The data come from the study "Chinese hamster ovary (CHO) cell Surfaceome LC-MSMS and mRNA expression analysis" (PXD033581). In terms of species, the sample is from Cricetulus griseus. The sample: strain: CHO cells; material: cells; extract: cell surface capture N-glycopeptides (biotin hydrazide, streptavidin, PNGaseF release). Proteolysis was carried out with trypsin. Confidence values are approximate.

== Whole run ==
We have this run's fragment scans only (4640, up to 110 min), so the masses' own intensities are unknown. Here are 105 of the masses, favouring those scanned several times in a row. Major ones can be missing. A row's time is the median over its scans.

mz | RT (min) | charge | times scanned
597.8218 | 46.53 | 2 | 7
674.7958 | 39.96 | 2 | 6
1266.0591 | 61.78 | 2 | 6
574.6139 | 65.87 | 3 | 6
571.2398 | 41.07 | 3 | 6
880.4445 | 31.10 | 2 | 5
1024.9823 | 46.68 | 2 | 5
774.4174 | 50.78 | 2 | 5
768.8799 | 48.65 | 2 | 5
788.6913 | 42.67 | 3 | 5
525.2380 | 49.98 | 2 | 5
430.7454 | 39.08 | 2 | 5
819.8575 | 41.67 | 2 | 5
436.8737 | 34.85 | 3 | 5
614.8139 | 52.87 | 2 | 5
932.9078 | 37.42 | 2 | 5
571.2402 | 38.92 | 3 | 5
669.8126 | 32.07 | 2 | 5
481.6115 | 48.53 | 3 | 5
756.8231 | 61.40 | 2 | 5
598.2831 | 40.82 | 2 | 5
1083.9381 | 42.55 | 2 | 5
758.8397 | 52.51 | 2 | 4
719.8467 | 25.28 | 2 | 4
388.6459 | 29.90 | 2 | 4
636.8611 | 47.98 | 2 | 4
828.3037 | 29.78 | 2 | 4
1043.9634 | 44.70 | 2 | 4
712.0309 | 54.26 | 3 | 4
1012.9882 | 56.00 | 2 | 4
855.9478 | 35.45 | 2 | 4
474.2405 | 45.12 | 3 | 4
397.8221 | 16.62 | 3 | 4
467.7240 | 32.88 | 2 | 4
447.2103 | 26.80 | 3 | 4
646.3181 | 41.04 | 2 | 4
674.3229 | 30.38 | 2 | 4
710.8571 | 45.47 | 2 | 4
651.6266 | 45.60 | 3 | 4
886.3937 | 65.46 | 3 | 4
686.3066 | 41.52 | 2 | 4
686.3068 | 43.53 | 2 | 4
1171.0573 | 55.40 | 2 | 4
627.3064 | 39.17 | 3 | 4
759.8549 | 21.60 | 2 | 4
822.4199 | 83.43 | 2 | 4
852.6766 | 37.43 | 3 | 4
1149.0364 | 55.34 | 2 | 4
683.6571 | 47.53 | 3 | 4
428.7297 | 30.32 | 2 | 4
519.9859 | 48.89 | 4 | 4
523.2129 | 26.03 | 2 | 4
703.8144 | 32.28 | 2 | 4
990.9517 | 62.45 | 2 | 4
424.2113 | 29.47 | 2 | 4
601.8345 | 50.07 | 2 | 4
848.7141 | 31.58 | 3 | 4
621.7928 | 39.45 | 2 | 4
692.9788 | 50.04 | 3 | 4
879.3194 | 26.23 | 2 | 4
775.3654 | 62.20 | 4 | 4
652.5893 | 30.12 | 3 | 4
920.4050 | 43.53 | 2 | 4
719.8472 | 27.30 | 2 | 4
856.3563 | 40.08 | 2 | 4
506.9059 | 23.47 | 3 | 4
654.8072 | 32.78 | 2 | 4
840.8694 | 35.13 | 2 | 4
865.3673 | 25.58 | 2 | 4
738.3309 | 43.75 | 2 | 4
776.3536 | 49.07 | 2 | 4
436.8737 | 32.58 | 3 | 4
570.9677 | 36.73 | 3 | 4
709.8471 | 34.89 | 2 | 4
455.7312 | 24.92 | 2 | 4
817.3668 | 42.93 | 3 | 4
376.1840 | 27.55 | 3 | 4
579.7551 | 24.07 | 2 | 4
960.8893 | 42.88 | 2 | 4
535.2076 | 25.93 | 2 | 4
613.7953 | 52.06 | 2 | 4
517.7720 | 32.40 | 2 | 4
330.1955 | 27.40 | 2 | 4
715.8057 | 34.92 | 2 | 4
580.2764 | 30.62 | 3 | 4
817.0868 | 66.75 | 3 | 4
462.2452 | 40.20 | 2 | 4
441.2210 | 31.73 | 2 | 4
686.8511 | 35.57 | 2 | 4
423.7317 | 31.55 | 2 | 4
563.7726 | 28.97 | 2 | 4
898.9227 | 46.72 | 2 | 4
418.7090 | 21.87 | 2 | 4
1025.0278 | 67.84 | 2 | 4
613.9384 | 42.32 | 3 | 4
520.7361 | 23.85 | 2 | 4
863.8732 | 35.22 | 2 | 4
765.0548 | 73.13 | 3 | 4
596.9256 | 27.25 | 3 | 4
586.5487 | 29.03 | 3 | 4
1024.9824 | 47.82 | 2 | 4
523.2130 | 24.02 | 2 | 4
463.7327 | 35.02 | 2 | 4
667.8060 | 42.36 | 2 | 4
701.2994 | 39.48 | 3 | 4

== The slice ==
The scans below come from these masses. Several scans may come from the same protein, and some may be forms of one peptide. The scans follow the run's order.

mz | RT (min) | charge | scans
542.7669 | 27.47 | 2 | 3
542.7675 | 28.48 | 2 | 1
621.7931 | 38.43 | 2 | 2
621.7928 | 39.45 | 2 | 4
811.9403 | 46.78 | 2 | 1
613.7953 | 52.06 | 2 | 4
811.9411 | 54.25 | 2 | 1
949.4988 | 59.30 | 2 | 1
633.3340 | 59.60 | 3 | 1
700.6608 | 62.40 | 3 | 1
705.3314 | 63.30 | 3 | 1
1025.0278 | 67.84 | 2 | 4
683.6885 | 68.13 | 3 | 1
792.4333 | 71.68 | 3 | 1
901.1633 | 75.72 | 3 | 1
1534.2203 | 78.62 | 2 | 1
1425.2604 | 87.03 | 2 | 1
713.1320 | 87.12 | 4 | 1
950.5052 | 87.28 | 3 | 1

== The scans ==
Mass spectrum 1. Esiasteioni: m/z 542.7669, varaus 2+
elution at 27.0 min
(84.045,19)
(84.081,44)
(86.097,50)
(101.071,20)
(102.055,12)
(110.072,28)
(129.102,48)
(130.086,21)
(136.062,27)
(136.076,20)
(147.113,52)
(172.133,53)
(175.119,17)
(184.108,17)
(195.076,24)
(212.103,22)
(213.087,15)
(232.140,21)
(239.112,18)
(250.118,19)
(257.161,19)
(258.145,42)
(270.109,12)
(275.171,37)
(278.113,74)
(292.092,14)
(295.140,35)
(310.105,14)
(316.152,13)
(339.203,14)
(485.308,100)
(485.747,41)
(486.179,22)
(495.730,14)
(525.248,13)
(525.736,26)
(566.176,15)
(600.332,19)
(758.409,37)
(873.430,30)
Peak identities: y1 +K = 147.113; y2 +Q = 275.171; y4 +PI = 485.308; y5 +D = 600.332; y7 +GT = 758.409; y8 +N(deam) = 873.430; y9++ +P = 485.747; b2 +NP = 212.103; y1-H2O = 129.102; y1-NH3 = 130.086; y2-H2O = 257.161; y2-NH3 = 258.145; b2-NH3 = 195.076; b3-NH3 = 310.105; a2 = 184.108; PN(deam) internal = 213.087; PN(deam)G internal = 270.109; PIQ internal = 339.203; imm. Q-NH3 = 84.045; imm. K-NH3 = 84.081; imm. L/I = 86.097; imm. Q = 101.071
Interpretation: NPN(deam)GTDPIQK
Certainty: 99%
Could also be: none close

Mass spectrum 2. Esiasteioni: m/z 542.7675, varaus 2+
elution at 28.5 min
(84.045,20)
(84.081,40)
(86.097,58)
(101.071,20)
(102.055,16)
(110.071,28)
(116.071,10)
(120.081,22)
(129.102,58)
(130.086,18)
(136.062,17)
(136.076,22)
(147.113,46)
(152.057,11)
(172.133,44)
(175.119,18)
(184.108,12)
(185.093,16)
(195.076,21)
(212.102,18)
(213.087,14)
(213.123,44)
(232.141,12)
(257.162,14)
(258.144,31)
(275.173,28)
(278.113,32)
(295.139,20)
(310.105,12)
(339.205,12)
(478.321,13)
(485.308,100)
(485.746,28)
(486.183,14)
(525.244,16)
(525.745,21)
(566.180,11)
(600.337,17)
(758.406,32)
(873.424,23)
The same precursor as scan 1, but 2 min later. Shared peaks include that scan's b2, y1, y2, y4, y5, y7, y8 and y9++.
Peak identities: y1 +K = 147.113; y2 +Q = 275.173; y4 +PI = 485.308; y5 +D = 600.337; y7 +GT = 758.406; y8 +N(deam) = 873.424; y9++ +P = 485.746; b2 +NP = 212.102; y1-H2O = 129.102; y1-NH3 = 130.086; y2-H2O = 257.162; y2-NH3 = 258.144; b2-NH3 = 195.076; b3-NH3 = 310.105; a2 = 184.108; PN(deam)-CO internal = 185.093; PN(deam) internal = 213.087; PIQ internal = 339.205; PN(deam)GTD internal = 486.183; imm. Q-NH3 = 84.045; imm. K-NH3 = 84.081; imm. L/I = 86.097; imm. Q = 101.071
Interpretation: NPN(deam)GTDPIQK
Certainty: 99%
Could also be: none close

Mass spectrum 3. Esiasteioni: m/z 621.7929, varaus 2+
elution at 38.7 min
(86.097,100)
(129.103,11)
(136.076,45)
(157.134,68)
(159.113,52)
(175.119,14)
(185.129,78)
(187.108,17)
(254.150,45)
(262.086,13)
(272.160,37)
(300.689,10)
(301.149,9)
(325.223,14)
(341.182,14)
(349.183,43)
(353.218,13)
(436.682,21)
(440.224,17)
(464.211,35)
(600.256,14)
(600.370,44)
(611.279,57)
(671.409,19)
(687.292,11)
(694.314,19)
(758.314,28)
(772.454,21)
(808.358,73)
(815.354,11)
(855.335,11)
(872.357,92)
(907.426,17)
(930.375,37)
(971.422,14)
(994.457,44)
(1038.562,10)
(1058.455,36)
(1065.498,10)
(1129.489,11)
Peak identities: y1 +R = 175.119; y3 +SS = 349.183; y4 +N(deam) = 464.211; y5 +F = 611.279; y6 +M(ox) = 758.314; y7 +N = 872.357; y7++ = 436.682; y8 +V = 971.422; y9 +S = 1058.455; y10 +A = 1129.489; b2 +LA = 185.129; b3 +S = 272.160; y6-CH4SO = 694.314; y7-CH4SO = 808.358; y7-NH3 = 855.335; y8-CH4SO = 907.426; y9-CH4SO = 994.457; y10-CH4SO = 1065.498; b3-H2O = 254.150; b4-H2O = 353.218; a2 = 157.134; SV-CO internal = 159.113; SV internal = 187.108; NM(ox) internal = 262.086; SVN internal = 301.149; imm. L/I = 86.097
Interpretation: LASVNM(ox)FN(deam)SSR
Certainty: 99%
Could also be: none close

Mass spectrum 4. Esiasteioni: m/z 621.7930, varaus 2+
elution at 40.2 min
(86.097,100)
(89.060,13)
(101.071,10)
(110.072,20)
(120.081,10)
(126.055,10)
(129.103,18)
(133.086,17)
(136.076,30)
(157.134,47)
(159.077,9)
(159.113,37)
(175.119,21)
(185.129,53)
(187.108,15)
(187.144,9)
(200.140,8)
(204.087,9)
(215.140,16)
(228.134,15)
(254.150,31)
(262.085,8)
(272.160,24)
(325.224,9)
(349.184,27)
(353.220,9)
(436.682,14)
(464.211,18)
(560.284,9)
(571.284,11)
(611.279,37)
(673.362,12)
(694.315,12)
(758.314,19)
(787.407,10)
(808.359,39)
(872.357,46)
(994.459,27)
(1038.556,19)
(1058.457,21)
Same precursor as scan 3, but 2 min later. The peaks in common include that scan's y1, y3, y4, y5, y6, y7, y7++ and y9.
Peak identities: y1 +R = 175.119; y3 +SS = 349.184; y4 +N(deam) = 464.211; y5 +F = 611.279; y6 +M(ox) = 758.314; y7 +N = 872.357; y7++ = 436.682; y9 +SV = 1058.457; b2 +LA = 185.129; b3 +S = 272.160; y6-CH4SO = 694.315; y7-CH4SO = 808.359; y9-CH4SO = 994.459; b3-H2O = 254.150; b4-H2O = 353.220; a2 = 157.134; AS internal = 159.077; SV-CO internal = 159.113; SV internal = 187.108; NM(ox) internal = 262.085; imm. L/I = 86.097; imm. F = 120.081
Interpretation: LASVNM(ox)FN(deam)SSR
Certainty: 99%
Could also be: none close

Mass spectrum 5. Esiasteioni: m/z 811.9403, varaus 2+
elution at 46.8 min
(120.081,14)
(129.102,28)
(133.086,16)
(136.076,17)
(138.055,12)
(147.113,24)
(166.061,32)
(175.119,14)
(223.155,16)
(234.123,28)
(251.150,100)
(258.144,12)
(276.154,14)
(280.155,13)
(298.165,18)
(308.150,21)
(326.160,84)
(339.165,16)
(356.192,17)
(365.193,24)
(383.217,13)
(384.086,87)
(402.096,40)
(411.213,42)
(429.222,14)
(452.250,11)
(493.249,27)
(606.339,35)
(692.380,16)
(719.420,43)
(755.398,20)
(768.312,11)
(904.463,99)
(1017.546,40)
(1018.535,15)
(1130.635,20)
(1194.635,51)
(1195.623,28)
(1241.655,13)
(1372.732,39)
Peak identities: y1 +K = 147.113; y2 +E = 276.154; y6 = 692.380; y8 +PN(deam) = 904.463; y9 +L = 1017.546; y10 +L = 1130.635; y12 +NQ = 1372.732; y13++ +H = 755.398; b2 +LH = 251.150; b3 +N = 365.193; b4 +Q = 493.249; b5 +L = 606.339; b6 +L = 719.420; y1-H2O = 129.102; y2-H2O = 258.144; y11-NH3 = 1241.655; a2 = 223.155; NQL internal = 356.192
Interpretation: LHNQLLPN(deam)TTTIEK
Certainty: 98%
Could also be: none close

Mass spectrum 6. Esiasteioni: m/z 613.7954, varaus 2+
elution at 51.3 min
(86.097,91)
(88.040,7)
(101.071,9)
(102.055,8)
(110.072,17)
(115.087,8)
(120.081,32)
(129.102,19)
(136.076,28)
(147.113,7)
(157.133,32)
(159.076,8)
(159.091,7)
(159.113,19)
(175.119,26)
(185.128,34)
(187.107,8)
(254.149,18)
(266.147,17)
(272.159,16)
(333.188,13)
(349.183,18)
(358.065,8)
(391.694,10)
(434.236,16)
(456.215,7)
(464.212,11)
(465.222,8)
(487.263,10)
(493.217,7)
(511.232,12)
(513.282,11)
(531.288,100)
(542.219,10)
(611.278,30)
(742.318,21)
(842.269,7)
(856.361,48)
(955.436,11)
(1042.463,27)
Against scan 3, this peptide measures about 16.00 Da lighter. Shared peaks include scan 3's b2, b3, y1, y3, y4 and y5. Moved by the same mass: that scan's y6 to 742.318, y7 to 856.361, y8 to 955.436, y9 to 1042.463.
Peak identities: y1 +R = 175.119; y3 +SS = 349.183; y4 +N(deam) = 464.212; y5 +F = 611.278; y6 +M = 742.318; y7 +N = 856.361; y8 +V = 955.436; y9 +S = 1042.463; b2 +LA = 185.128; b3 +S = 272.159; b3-H2O = 254.149; a2 = 157.133; AS internal = 159.076; SV-CO internal = 159.113; SV internal = 187.107; imm. L/I = 86.097; imm. F = 120.081
Interpretation: LASVNMFN(deam)SSR
Certainty: 99%
Could also be: none close

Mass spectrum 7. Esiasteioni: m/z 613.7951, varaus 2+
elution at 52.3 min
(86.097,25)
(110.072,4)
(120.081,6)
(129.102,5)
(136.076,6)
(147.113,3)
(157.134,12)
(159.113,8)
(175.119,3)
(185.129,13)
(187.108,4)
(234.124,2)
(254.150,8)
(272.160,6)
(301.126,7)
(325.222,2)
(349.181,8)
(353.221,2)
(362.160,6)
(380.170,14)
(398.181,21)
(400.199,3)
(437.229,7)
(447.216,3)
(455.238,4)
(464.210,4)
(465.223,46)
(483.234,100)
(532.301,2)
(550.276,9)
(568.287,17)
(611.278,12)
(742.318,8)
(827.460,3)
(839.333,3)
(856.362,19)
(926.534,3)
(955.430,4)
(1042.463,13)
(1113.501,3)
Same precursor as scan 6. Shared peaks include scan 6's y1, y3, y4, y5, y6, y7, y8 and y9.
Peak identities: y1 +R = 175.119; y3 +SS = 349.181; y4 +N(deam) = 464.210; y5 +F = 611.278; y6 +M = 742.318; y7 +N = 856.362; y8 +V = 955.430; y9 +S = 1042.463; y10 +A = 1113.501; b2 +LA = 185.129; b3 +S = 272.160; y7-NH3 = 839.333; b3-H2O = 254.150; b4-H2O = 353.221; a2 = 157.134; imm. L/I = 86.097; imm. F = 120.081
Interpretation: LASVNMFN(deam)SSR
Certainty: 99%
Could also be: none close

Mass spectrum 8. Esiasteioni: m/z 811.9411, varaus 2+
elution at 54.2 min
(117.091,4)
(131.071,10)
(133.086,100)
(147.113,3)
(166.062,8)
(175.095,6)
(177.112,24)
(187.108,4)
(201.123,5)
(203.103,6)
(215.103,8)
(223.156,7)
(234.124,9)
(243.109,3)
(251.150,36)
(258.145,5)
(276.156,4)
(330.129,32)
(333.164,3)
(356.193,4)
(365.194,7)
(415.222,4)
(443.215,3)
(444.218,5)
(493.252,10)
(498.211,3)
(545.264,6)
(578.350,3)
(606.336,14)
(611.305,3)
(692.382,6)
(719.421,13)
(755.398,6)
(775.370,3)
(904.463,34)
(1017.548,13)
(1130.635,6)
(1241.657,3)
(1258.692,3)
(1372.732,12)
The same precursor as scan 5, but 7 min later. The peaks in common include that scan's y1, y2, y6, y8, y9, y10, y12 and y13++.
Peak identities: y1 +K = 147.113; y2 +E = 276.156; y6 = 692.382; y8 +PN(deam) = 904.463; y9 +L = 1017.548; y10 +L = 1130.635; y11 +Q = 1258.692; y12 +N = 1372.732; y13++ +H = 755.398; b2 +LH = 251.150; b3 +N = 365.194; b4 +Q = 493.252; b5 +L = 606.336; b6 +L = 719.421; y2-H2O = 258.145; y8-NH3++ = 444.218; y11-NH3 = 1241.657; a2 = 223.156; TT internal = 203.103; NQ internal = 243.109; NQL internal = 356.193
Interpretation: LHNQLLPN(deam)TTTIEK
Certainty: 98%
Could also be: none close

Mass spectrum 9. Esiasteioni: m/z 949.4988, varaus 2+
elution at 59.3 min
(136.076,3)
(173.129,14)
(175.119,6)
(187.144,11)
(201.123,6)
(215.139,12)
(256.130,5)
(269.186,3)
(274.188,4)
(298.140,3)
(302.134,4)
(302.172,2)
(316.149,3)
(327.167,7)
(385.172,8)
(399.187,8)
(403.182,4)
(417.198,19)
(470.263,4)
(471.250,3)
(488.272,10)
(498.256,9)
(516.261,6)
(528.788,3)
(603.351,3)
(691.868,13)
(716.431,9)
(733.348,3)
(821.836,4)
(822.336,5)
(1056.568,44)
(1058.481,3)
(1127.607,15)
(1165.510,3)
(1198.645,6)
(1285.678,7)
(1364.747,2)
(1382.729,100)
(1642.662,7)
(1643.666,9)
Peak identities: y1 +R = 175.119; y2 +V = 274.188; y5 +SLE = 603.351; y6 +L = 716.431; y9 +PQN(deam) = 1056.568; y9++ = 528.788; y10 +A = 1127.607; y11 +A = 1198.645; y12 +S = 1285.678; y13 +P = 1382.729; y13++ = 691.868; b2 +TL = 215.139; b3 +S = 302.172; b4 +D = 417.198; b5 +V = 516.261; b4-H2O = 399.187; b5-H2O = 498.256; a2 = 187.144; a5 = 488.272; LS-CO internal = 173.129; LS internal = 201.123; PSA internal = 256.130; LSD-H2O internal = 298.140; SDV internal = 302.134; LSD internal = 316.149; PSAA internal = 327.167
Interpretation: TLSDVPSAAPQN(deam)LSLEVR
Certainty: 95%
Could also be: none close

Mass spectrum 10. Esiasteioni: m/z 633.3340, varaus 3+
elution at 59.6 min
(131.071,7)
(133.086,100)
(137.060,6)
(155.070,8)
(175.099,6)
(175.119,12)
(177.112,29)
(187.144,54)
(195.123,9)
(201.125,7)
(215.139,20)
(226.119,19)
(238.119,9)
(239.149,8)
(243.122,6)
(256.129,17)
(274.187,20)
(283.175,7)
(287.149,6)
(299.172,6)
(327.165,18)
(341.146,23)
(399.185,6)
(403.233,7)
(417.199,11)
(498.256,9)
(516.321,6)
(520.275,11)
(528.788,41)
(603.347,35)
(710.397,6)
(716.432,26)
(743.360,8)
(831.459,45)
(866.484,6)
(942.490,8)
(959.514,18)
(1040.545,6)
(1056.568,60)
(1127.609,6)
The same neutral mass as scan 9, in a different charge state and at about the same time. The peaks in common include that scan's b4, y1, y2, y5, y6, y9, y9++ and y10.
Peak identities: y1 +R = 175.119; y2 +V = 274.187; y3 +E = 403.233; y4 +L = 516.321; y5 +S = 603.347; y6 +L = 716.432; y7 +N(deam) = 831.459; y8 +Q = 959.514; y9 +P = 1056.568; y9++ = 528.788; y10 +A = 1127.609; b2 +TL = 215.139; b4 +SD = 417.199; y8-NH3 = 942.490; y9-NH3++ = 520.275; b4-H2O = 399.185; b5-H2O = 498.256; a2 = 187.144; LS internal = 201.125; PQ internal = 226.119; PSA-H2O internal = 238.119; PSA internal = 256.129; PSAA internal = 327.165; PQN(deam) internal = 341.146
Interpretation: TLSDVPSAAPQN(deam)LSLEVR
Certainty: 99%
Could also be: none close

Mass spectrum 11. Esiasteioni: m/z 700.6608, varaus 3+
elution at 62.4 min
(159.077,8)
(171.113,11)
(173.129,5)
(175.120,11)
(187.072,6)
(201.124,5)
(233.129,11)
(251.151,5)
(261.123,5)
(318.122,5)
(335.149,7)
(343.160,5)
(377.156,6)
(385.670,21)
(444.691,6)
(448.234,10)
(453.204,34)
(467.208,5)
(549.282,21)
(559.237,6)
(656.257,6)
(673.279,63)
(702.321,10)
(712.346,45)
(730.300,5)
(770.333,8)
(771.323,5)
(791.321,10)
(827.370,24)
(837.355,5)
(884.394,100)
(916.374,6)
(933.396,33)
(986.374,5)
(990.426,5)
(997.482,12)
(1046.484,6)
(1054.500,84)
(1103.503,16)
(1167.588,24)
Peak identities: y1 +R = 175.120; y6 = 827.370; y7 +G = 884.394; y8 +L = 997.482; y9 +G = 1054.500; y10 +I = 1167.588; b2 +N[+0.9840]A = 187.072; b5 +DKE = 559.237; b6 +N = 673.279; b7 +P = 770.333; b7++ = 385.670; b8 +Y = 933.396; b8++ = 467.208; b9 +I = 1046.484; b10 +G = 1103.503; y2-H2O = 318.122; b6-NH3 = 656.257; b7-NH3++ = 377.156; b8-NH3 = 916.374; a2 = 159.077; IG internal = 171.113; PY-CO internal = 233.129; PY internal = 261.123
Interpretation: N[+0.9840]ADKENPYIGLGNYTLC[+58.0055]R
Certainty: 85%
Could also be: none close

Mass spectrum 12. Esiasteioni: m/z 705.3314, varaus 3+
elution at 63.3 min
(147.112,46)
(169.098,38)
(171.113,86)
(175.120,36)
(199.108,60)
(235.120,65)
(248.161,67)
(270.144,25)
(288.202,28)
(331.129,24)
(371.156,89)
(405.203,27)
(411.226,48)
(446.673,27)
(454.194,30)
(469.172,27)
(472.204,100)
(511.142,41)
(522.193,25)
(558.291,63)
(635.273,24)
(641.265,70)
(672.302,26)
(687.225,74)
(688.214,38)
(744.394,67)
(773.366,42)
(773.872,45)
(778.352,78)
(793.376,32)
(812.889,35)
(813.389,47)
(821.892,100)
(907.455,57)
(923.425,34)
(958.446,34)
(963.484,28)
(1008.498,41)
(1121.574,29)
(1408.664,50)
Peak identities: y1 +K = 147.112; y2 +T = 248.161; y3 +Y = 411.226; y4 +F = 558.291; y6 +SV = 744.394; y7 +Y = 907.455; y8 +T = 1008.498; y9 +L = 1121.574; y12 +GDN(deam) = 1408.664; y13++ +H = 773.366; y14++ +P = 821.892; y17++ +ASD = 958.446; b2 +TP = 199.108; b3 +A = 270.144; b5 +SD = 472.204; y14-H2O++ = 812.889; y14-NH3++ = 813.389; b5-H2O = 454.194; a2 = 171.113; PA internal = 169.098; PH internal = 235.120; PASD internal = 371.156; PHGDN(deam) internal = 522.193; y13++ isotope = 773.872
Interpretation: TPASDPHGDN(deam)LTYSVFYTK
Certainty: 95%
Could also be: none close

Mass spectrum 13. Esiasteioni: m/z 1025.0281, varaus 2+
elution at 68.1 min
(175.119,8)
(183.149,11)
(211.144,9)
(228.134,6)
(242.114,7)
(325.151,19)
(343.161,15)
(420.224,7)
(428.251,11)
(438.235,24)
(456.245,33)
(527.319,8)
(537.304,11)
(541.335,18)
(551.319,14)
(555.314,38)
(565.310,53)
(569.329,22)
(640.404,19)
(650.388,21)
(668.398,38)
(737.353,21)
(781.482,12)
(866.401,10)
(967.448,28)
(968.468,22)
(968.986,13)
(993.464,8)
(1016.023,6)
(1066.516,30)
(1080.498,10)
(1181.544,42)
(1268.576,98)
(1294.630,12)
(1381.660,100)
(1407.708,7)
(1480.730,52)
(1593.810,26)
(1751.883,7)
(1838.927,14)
Peak identities: y1 +R = 175.119; y5 = 565.310; y7 +GD = 737.353; y8 +E = 866.401; y9 +T = 967.448; y10 +V = 1066.516; y11 +N(deam) = 1181.544; y12 +S = 1268.576; y13 +I = 1381.660; y14 +V = 1480.730; y15 +L = 1593.810; y17 +GT = 1751.883; y18 +S = 1838.927; b2 +LP = 211.144; b5 +SGT = 456.245; b6 +L = 569.329; b7 +V = 668.398; b8 +I = 781.482; b5-H2O = 438.235; b6-H2O = 551.319; b7-H2O = 650.388; a2 = 183.149; a5 = 428.251; a6 = 541.335; a7 = 640.404; prec-H2O++ = 1016.023; GGL internal = 228.134; PSG internal = 242.114; PSGT internal = 343.161; PSGTLV internal = 555.314
Interpretation: LPSGTLVISN(deam)VTEGDGGLYR
Certainty: 99%
Could also be: none close

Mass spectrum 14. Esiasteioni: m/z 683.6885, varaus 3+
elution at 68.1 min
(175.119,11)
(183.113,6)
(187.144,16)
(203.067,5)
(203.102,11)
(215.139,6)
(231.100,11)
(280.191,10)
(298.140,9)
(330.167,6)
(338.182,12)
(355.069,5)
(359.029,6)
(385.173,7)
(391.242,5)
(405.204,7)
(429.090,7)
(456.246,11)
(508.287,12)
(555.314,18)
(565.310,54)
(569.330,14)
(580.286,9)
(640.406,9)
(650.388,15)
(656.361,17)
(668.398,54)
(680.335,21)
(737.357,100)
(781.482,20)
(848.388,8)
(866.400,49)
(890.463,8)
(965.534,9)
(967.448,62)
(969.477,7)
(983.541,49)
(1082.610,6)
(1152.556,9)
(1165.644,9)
Same neutral mass as scan 13, at another charge and at about the same time. Shared peaks include that scan's b6, b7, b8, y1, y5, y7, y8 and y9.
Peak identities: y1 +R = 175.119; y2 +Y = 338.182; y4 +GL = 508.287; y5 +G = 565.310; y6 +D = 680.335; y7 +G = 737.357; y8 +E = 866.400; y9 +T = 967.448; b5 = 456.246; b6 +L = 569.330; b7 +V = 668.398; b8 +I = 781.482; b10 +SN(deam) = 983.541; b11 +V = 1082.610; y8-H2O = 848.388; b7-H2O = 650.388; b10-H2O = 965.534; b12-H2O = 1165.644; a7 = 640.406; TL-CO internal = 187.144; SN(deam) internal = 203.067; TE-CO internal = 203.102; TL internal = 215.139; TE internal = 231.100; VTE internal = 330.167; PSGTLV internal = 555.314
Interpretation: LPSGTLVISN(deam)VTEGDGGLYR
Certainty: 95%
Could also be: none close

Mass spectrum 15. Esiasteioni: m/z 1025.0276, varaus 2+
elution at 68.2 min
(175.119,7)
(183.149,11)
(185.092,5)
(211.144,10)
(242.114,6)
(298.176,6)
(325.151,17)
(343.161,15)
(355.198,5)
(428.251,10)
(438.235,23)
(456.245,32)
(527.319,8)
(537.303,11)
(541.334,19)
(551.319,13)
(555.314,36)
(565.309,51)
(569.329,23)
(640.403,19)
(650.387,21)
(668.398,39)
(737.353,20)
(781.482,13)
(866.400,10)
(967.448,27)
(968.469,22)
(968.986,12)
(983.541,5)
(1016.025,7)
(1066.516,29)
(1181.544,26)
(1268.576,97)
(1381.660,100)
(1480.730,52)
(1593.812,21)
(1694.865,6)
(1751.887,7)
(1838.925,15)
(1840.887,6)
Same precursor as scan 13 and at about the same time. Recurring here: scan 13's y10, y11, y12, y13, y14, y15, y17 and y18.
Peak identities: y1 +R = 175.119; y5 = 565.309; y7 +GD = 737.353; y8 +E = 866.400; y9 +T = 967.448; y10 +V = 1066.516; y11 +N(deam) = 1181.544; y12 +S = 1268.576; y13 +I = 1381.660; y14 +V = 1480.730; y15 +L = 1593.812; y16 +T = 1694.865; y17 +G = 1751.887; y18 +S = 1838.925; b2 +LP = 211.144; b3 +S = 298.176; b4 +G = 355.198; b5 +T = 456.245; b6 +L = 569.329; b7 +V = 668.398; b8 +I = 781.482; b10 +SN(deam) = 983.541; b5-H2O = 438.235; b6-H2O = 551.319; b7-H2O = 650.387; a2 = 183.149; a5 = 428.251; a6 = 541.334; a7 = 640.403; prec-H2O++ = 1016.025; PS internal = 185.092; PSG internal = 242.114; PSGT internal = 343.161; PSGTLV internal = 555.314
Interpretation: LPSGTLVISN(deam)VTEGDGGLYR
Certainty: 99%
Could also be: none close

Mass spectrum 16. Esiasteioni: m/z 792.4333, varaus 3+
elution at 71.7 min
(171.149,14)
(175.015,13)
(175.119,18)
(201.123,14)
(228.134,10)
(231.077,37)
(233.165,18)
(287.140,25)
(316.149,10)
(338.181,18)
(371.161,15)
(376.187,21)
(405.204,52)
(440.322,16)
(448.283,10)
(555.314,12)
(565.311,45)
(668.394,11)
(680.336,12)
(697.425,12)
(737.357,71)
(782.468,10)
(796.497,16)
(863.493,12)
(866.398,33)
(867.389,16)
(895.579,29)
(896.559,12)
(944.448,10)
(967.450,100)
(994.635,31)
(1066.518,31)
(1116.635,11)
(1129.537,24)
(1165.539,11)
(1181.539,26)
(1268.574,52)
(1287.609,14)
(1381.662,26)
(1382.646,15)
Relative to scan 14, the neutral mass is about 326.23 Da heavier. Shared peaks include that scan's y1, y2, y5, y6, y7, y8 and y9. Shifted by that mass: that scan's b5 to 782.468 (b8 here), b7 to 994.635 (b10 here).
Peak identities: y1 +R = 175.119; y2 +Y = 338.181; y5 +GGL = 565.311; y6 +D = 680.336; y7 +G = 737.357; y8 +E = 866.398; y9 +T = 967.450; y10 +V = 1066.518; y11 +N(deam) = 1181.539; y12 +S = 1268.574; y13 +I = 1381.662; b4 = 440.322; b8 = 782.468; b9++ +L = 448.283; b10 +V = 994.635; a2 = 171.149; IS internal = 201.123; GGL internal = 228.134; ISN(deam) internal = 316.149; PSGTLV internal = 555.314
Interpretation: VVKLPSGTLVISN(deam)VTEGDGGLYR
Certainty: 99%
Could also be: none close

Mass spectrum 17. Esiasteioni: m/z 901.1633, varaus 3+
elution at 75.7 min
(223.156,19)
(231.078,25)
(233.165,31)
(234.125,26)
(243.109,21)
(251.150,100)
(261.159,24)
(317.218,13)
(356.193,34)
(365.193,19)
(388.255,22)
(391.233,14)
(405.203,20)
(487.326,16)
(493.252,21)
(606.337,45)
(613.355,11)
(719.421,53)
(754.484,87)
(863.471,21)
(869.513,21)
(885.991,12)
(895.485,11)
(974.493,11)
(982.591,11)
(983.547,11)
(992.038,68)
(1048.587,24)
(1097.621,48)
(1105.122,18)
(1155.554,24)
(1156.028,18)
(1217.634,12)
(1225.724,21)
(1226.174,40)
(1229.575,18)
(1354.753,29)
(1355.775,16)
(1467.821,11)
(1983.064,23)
Compared with scan 8, the neutral mass is about 1078.60 Da heavier. The peaks in common include that scan's b2, b3, b4, b5 and b6. Shifted by that mass: that scan's y1 to 1225.724 (y12 here), y2 to 1354.753 (y13 here), y8 to 1983.064 (y19 here).
Peak identities: y3 +GLK = 317.218; y4 +A = 388.255; y5 +V = 487.326; y8 +PAV = 754.484; y9 +D = 869.513; y10 +I = 982.591; y11 +D = 1097.621; y12 +K = 1225.724; y12++ = 613.355; y13 +E = 1354.753; y17++ = 885.991; y19 +PN(deam) = 1983.064; y19++ = 992.038; y20++ +L = 1048.587; y21++ +L = 1105.122; y23++ +NQ = 1226.174; y24+++ +H = 863.471; b2 +LH = 251.150; b3 +N = 365.193; b4 +Q = 493.252; b5 +L = 606.337; b6 +L = 719.421; a2 = 223.156; prec-NH3+++ = 895.485; NQ internal = 243.109; NQL internal = 356.193
Interpretation: LHNQLLPN(deam)TTTIEKDIDPAVVAGLK
Certainty: 98%
Could also be: none close

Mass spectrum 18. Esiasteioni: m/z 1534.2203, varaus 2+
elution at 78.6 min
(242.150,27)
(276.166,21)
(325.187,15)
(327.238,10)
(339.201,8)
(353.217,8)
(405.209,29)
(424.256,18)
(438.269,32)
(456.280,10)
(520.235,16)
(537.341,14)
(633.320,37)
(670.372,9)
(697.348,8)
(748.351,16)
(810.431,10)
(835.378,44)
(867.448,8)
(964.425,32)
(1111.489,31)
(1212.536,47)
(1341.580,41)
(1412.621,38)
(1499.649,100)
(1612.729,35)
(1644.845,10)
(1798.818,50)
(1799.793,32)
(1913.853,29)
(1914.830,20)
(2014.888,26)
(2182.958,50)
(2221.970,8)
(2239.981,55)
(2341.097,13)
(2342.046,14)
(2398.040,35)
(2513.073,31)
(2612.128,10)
Peak identities: y2 +TR = 276.166; y3 +E = 405.209; y4 +D = 520.235; y5 +L = 633.320; y6 +D = 748.351; y7 +S = 835.378; y8 +E = 964.425; y9 +F = 1111.489; y10 +T = 1212.536; y11 +E = 1341.580; y12 +A = 1412.621; y13 +S = 1499.649; y14 +L = 1612.729; y15 +W = 1798.818; y16 +D = 1913.853; y17 +T = 2014.888; y19 +PA = 2182.958; y20 +G = 2239.981; y22 +GT = 2398.040; y23 +N(deam) = 2513.073; b3 +VAA = 242.150; b5 +LT = 456.280; b7 +VN(deam) = 670.372; y20-H2O = 2221.970; b5-H2O = 438.269; b6-H2O = 537.341; b9-H2O = 810.431; b10-H2O = 867.448
Interpretation: VAALTVN(deam)GTGPATDWLSAETFESDLDETR
Certainty: 99%
Could also be: none close

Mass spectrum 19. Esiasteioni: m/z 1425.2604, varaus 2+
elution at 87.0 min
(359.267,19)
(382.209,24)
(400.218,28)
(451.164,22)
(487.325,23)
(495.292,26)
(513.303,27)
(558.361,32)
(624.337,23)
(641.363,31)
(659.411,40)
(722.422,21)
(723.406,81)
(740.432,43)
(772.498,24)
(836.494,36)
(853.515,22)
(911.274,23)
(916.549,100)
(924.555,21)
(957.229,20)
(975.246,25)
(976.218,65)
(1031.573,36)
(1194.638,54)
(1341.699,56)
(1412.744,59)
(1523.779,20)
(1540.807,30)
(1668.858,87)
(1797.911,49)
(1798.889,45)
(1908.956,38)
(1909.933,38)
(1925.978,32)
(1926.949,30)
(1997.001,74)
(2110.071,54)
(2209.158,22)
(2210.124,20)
Peak identities: y3 +IVK = 359.267; y4 +Q = 487.325; y5 +A = 558.361; y6 +T = 659.411; y7 +L = 772.498; y9 +GS = 916.549; y10 +N(deam) = 1031.573; y11 +Y = 1194.638; y12 +F = 1341.699; y13 +A = 1412.744; y14 +Q = 1540.807; y16 +GA = 1668.858; y17 +E = 1797.911; y18 +Q = 1925.978; y19 +A = 1997.001; y20 +L = 2110.071; y21 +V = 2209.158; b4 = 400.218; b5 +L = 513.303; b6 +Q = 641.363; b7 +V = 740.432; b8 +L = 853.515; b9 +A = 924.555; y14-NH3 = 1523.779; y18-NH3 = 1908.956; b4-H2O = 382.209; b5-H2O = 495.292; b6-NH3 = 624.337; b7-H2O = 722.422; b7-NH3 = 723.406; b8-NH3 = 836.494
Interpretation: LANTLQVLAQEGAQAFYN(deam)GSLTAQIVK
Certainty: 99%
Could also be: none close

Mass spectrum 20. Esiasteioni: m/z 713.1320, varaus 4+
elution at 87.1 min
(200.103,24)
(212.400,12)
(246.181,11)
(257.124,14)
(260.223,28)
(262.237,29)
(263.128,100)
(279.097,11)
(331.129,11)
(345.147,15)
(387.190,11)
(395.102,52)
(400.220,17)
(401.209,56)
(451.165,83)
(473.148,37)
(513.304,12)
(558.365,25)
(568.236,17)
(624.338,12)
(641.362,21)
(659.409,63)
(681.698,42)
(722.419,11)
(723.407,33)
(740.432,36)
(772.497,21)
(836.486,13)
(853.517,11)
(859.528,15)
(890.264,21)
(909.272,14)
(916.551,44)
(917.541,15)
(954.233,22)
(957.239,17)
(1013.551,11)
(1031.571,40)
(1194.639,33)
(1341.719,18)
The same neutral mass as scan 19, at another charge and at about the same time. Shared peaks include scan 19's b8, y5, y6, y7, y9, y10, y11 and y12.
Peak identities: y2 +VK = 246.181; y5 +AQI = 558.365; y6 +T = 659.409; y7 +L = 772.497; y8 +S = 859.528; y9 +G = 916.551; y10 +N(deam) = 1031.571; y11 +Y = 1194.639; y12 +F = 1341.719; b4 = 400.220; b5 +L = 513.304; b6 +Q = 641.362; b7 +V = 740.432; b8 +L = 853.517; b6-NH3 = 624.338; b7-H2O = 722.419; b7-NH3 = 723.407; b8-NH3 = 836.486; AQ internal = 200.103; GAQ internal = 257.124; YN(deam) internal = 279.097
Interpretation: LANTLQVLAQEGAQAFYN(deam)GSLTAQIVK
Certainty: 99%
Could also be: none close

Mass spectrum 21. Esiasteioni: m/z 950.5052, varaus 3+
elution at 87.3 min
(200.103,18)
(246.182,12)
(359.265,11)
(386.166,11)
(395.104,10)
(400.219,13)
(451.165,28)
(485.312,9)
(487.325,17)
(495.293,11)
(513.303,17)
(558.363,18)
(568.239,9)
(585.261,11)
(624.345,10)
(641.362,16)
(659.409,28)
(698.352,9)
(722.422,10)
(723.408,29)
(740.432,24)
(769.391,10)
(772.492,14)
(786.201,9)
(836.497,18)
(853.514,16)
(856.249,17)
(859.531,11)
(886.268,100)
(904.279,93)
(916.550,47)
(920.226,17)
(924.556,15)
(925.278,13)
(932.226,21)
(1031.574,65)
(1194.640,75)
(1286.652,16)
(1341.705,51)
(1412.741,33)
Same neutral mass as scan 20, in a different charge state and at about the same time. The peaks in common include scan 20's y5, y6, y7, y8, y9, y10, y11 and y12.
Peak identities: y2 +VK = 246.182; y3 +I = 359.265; y4 +Q = 487.325; y5 +A = 558.363; y6 +T = 659.409; y7 +L = 772.492; y8 +S = 859.531; y9 +G = 916.550; y10 +N(deam) = 1031.574; y11 +Y = 1194.640; y12 +F = 1341.705; y13 +A = 1412.741; b4 = 400.219; b5 +L = 513.303; b6 +Q = 641.362; b7 +V = 740.432; b8 +L = 853.514; b9 +A = 924.556; b5-H2O = 495.293; b7-H2O = 722.422; b7-NH3 = 723.408; b8-NH3 = 836.497; a5 = 485.312; AQ internal = 200.103; AQEG internal = 386.166
Interpretation: LANTLQVLAQEGAQAFYN(deam)GSLTAQIVK
Certainty: 99%
Could also be: none close

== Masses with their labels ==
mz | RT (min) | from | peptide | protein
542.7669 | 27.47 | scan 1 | NPN(deam)GTDPIQK | Ano6
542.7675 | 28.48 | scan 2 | NPN(deam)GTDPIQK | Ano6
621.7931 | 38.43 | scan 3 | LASVNM(ox)FN(deam)SSR | Ggt1
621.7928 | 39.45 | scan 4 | LASVNM(ox)FN(deam)SSR | Ggt1
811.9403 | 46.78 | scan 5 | LHNQLLPN(deam)TTTIEK | Ggt1
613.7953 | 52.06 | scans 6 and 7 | LASVNMFN(deam)SSR | Ggt1
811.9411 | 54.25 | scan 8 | LHNQLLPN(deam)TTTIEK | Ggt1
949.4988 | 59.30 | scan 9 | TLSDVPSAAPQN(deam)LSLEVR | Neo1
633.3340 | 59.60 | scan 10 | TLSDVPSAAPQN(deam)LSLEVR | Neo1
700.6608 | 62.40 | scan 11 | N[+0.9840]ADKENPYIGLGNYTLC[+58.0055]R | Ano6
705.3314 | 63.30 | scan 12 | TPASDPHGDN(deam)LTYSVFYTK | Neo1
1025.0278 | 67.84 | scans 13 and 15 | LPSGTLVISN(deam)VTEGDGGLYR | Neo1
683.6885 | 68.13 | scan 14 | LPSGTLVISN(deam)VTEGDGGLYR | Neo1
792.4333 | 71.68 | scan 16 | VVKLPSGTLVISN(deam)VTEGDGGLYR | Neo1
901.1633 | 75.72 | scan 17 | LHNQLLPN(deam)TTTIEKDIDPAVVAGLK | Ggt1
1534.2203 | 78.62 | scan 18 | VAALTVN(deam)GTGPATDWLSAETFESDLDETR | Neo1
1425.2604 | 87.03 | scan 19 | LANTLQVLAQEGAQAFYN(deam)GSLTAQIVK | Ggt1
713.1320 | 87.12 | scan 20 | LANTLQVLAQEGAQAFYN(deam)GSLTAQIVK | Ggt1
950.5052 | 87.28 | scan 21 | LANTLQVLAQEGAQAFYN(deam)GSLTAQIVK | Ggt1

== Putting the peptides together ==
- Scans 1, 2 and 11: 2 peptides of Anoctamin (Ano6, A0A8C2QCZ7). These scans cover residues 513-522 and 812-829 of its 932 residues.
- Scans 3, 4, 5, 6, 7, 8, 17, 19, 20 and 21: 4 peptides of Glutathione hydrolase (Ggt1, G3HY25). These scans cover residues 112-122, 212-238 and 534-558 of its 599 residues.
- Scans 9, 10, 12, 13, 14, 15, 16 and 18: 5 peptides of Neogenin (Neo1, A0A8C2MYE1). These scans cover residues 212-234, 495-513, 662-679 and 743-771 of its 1495 residues.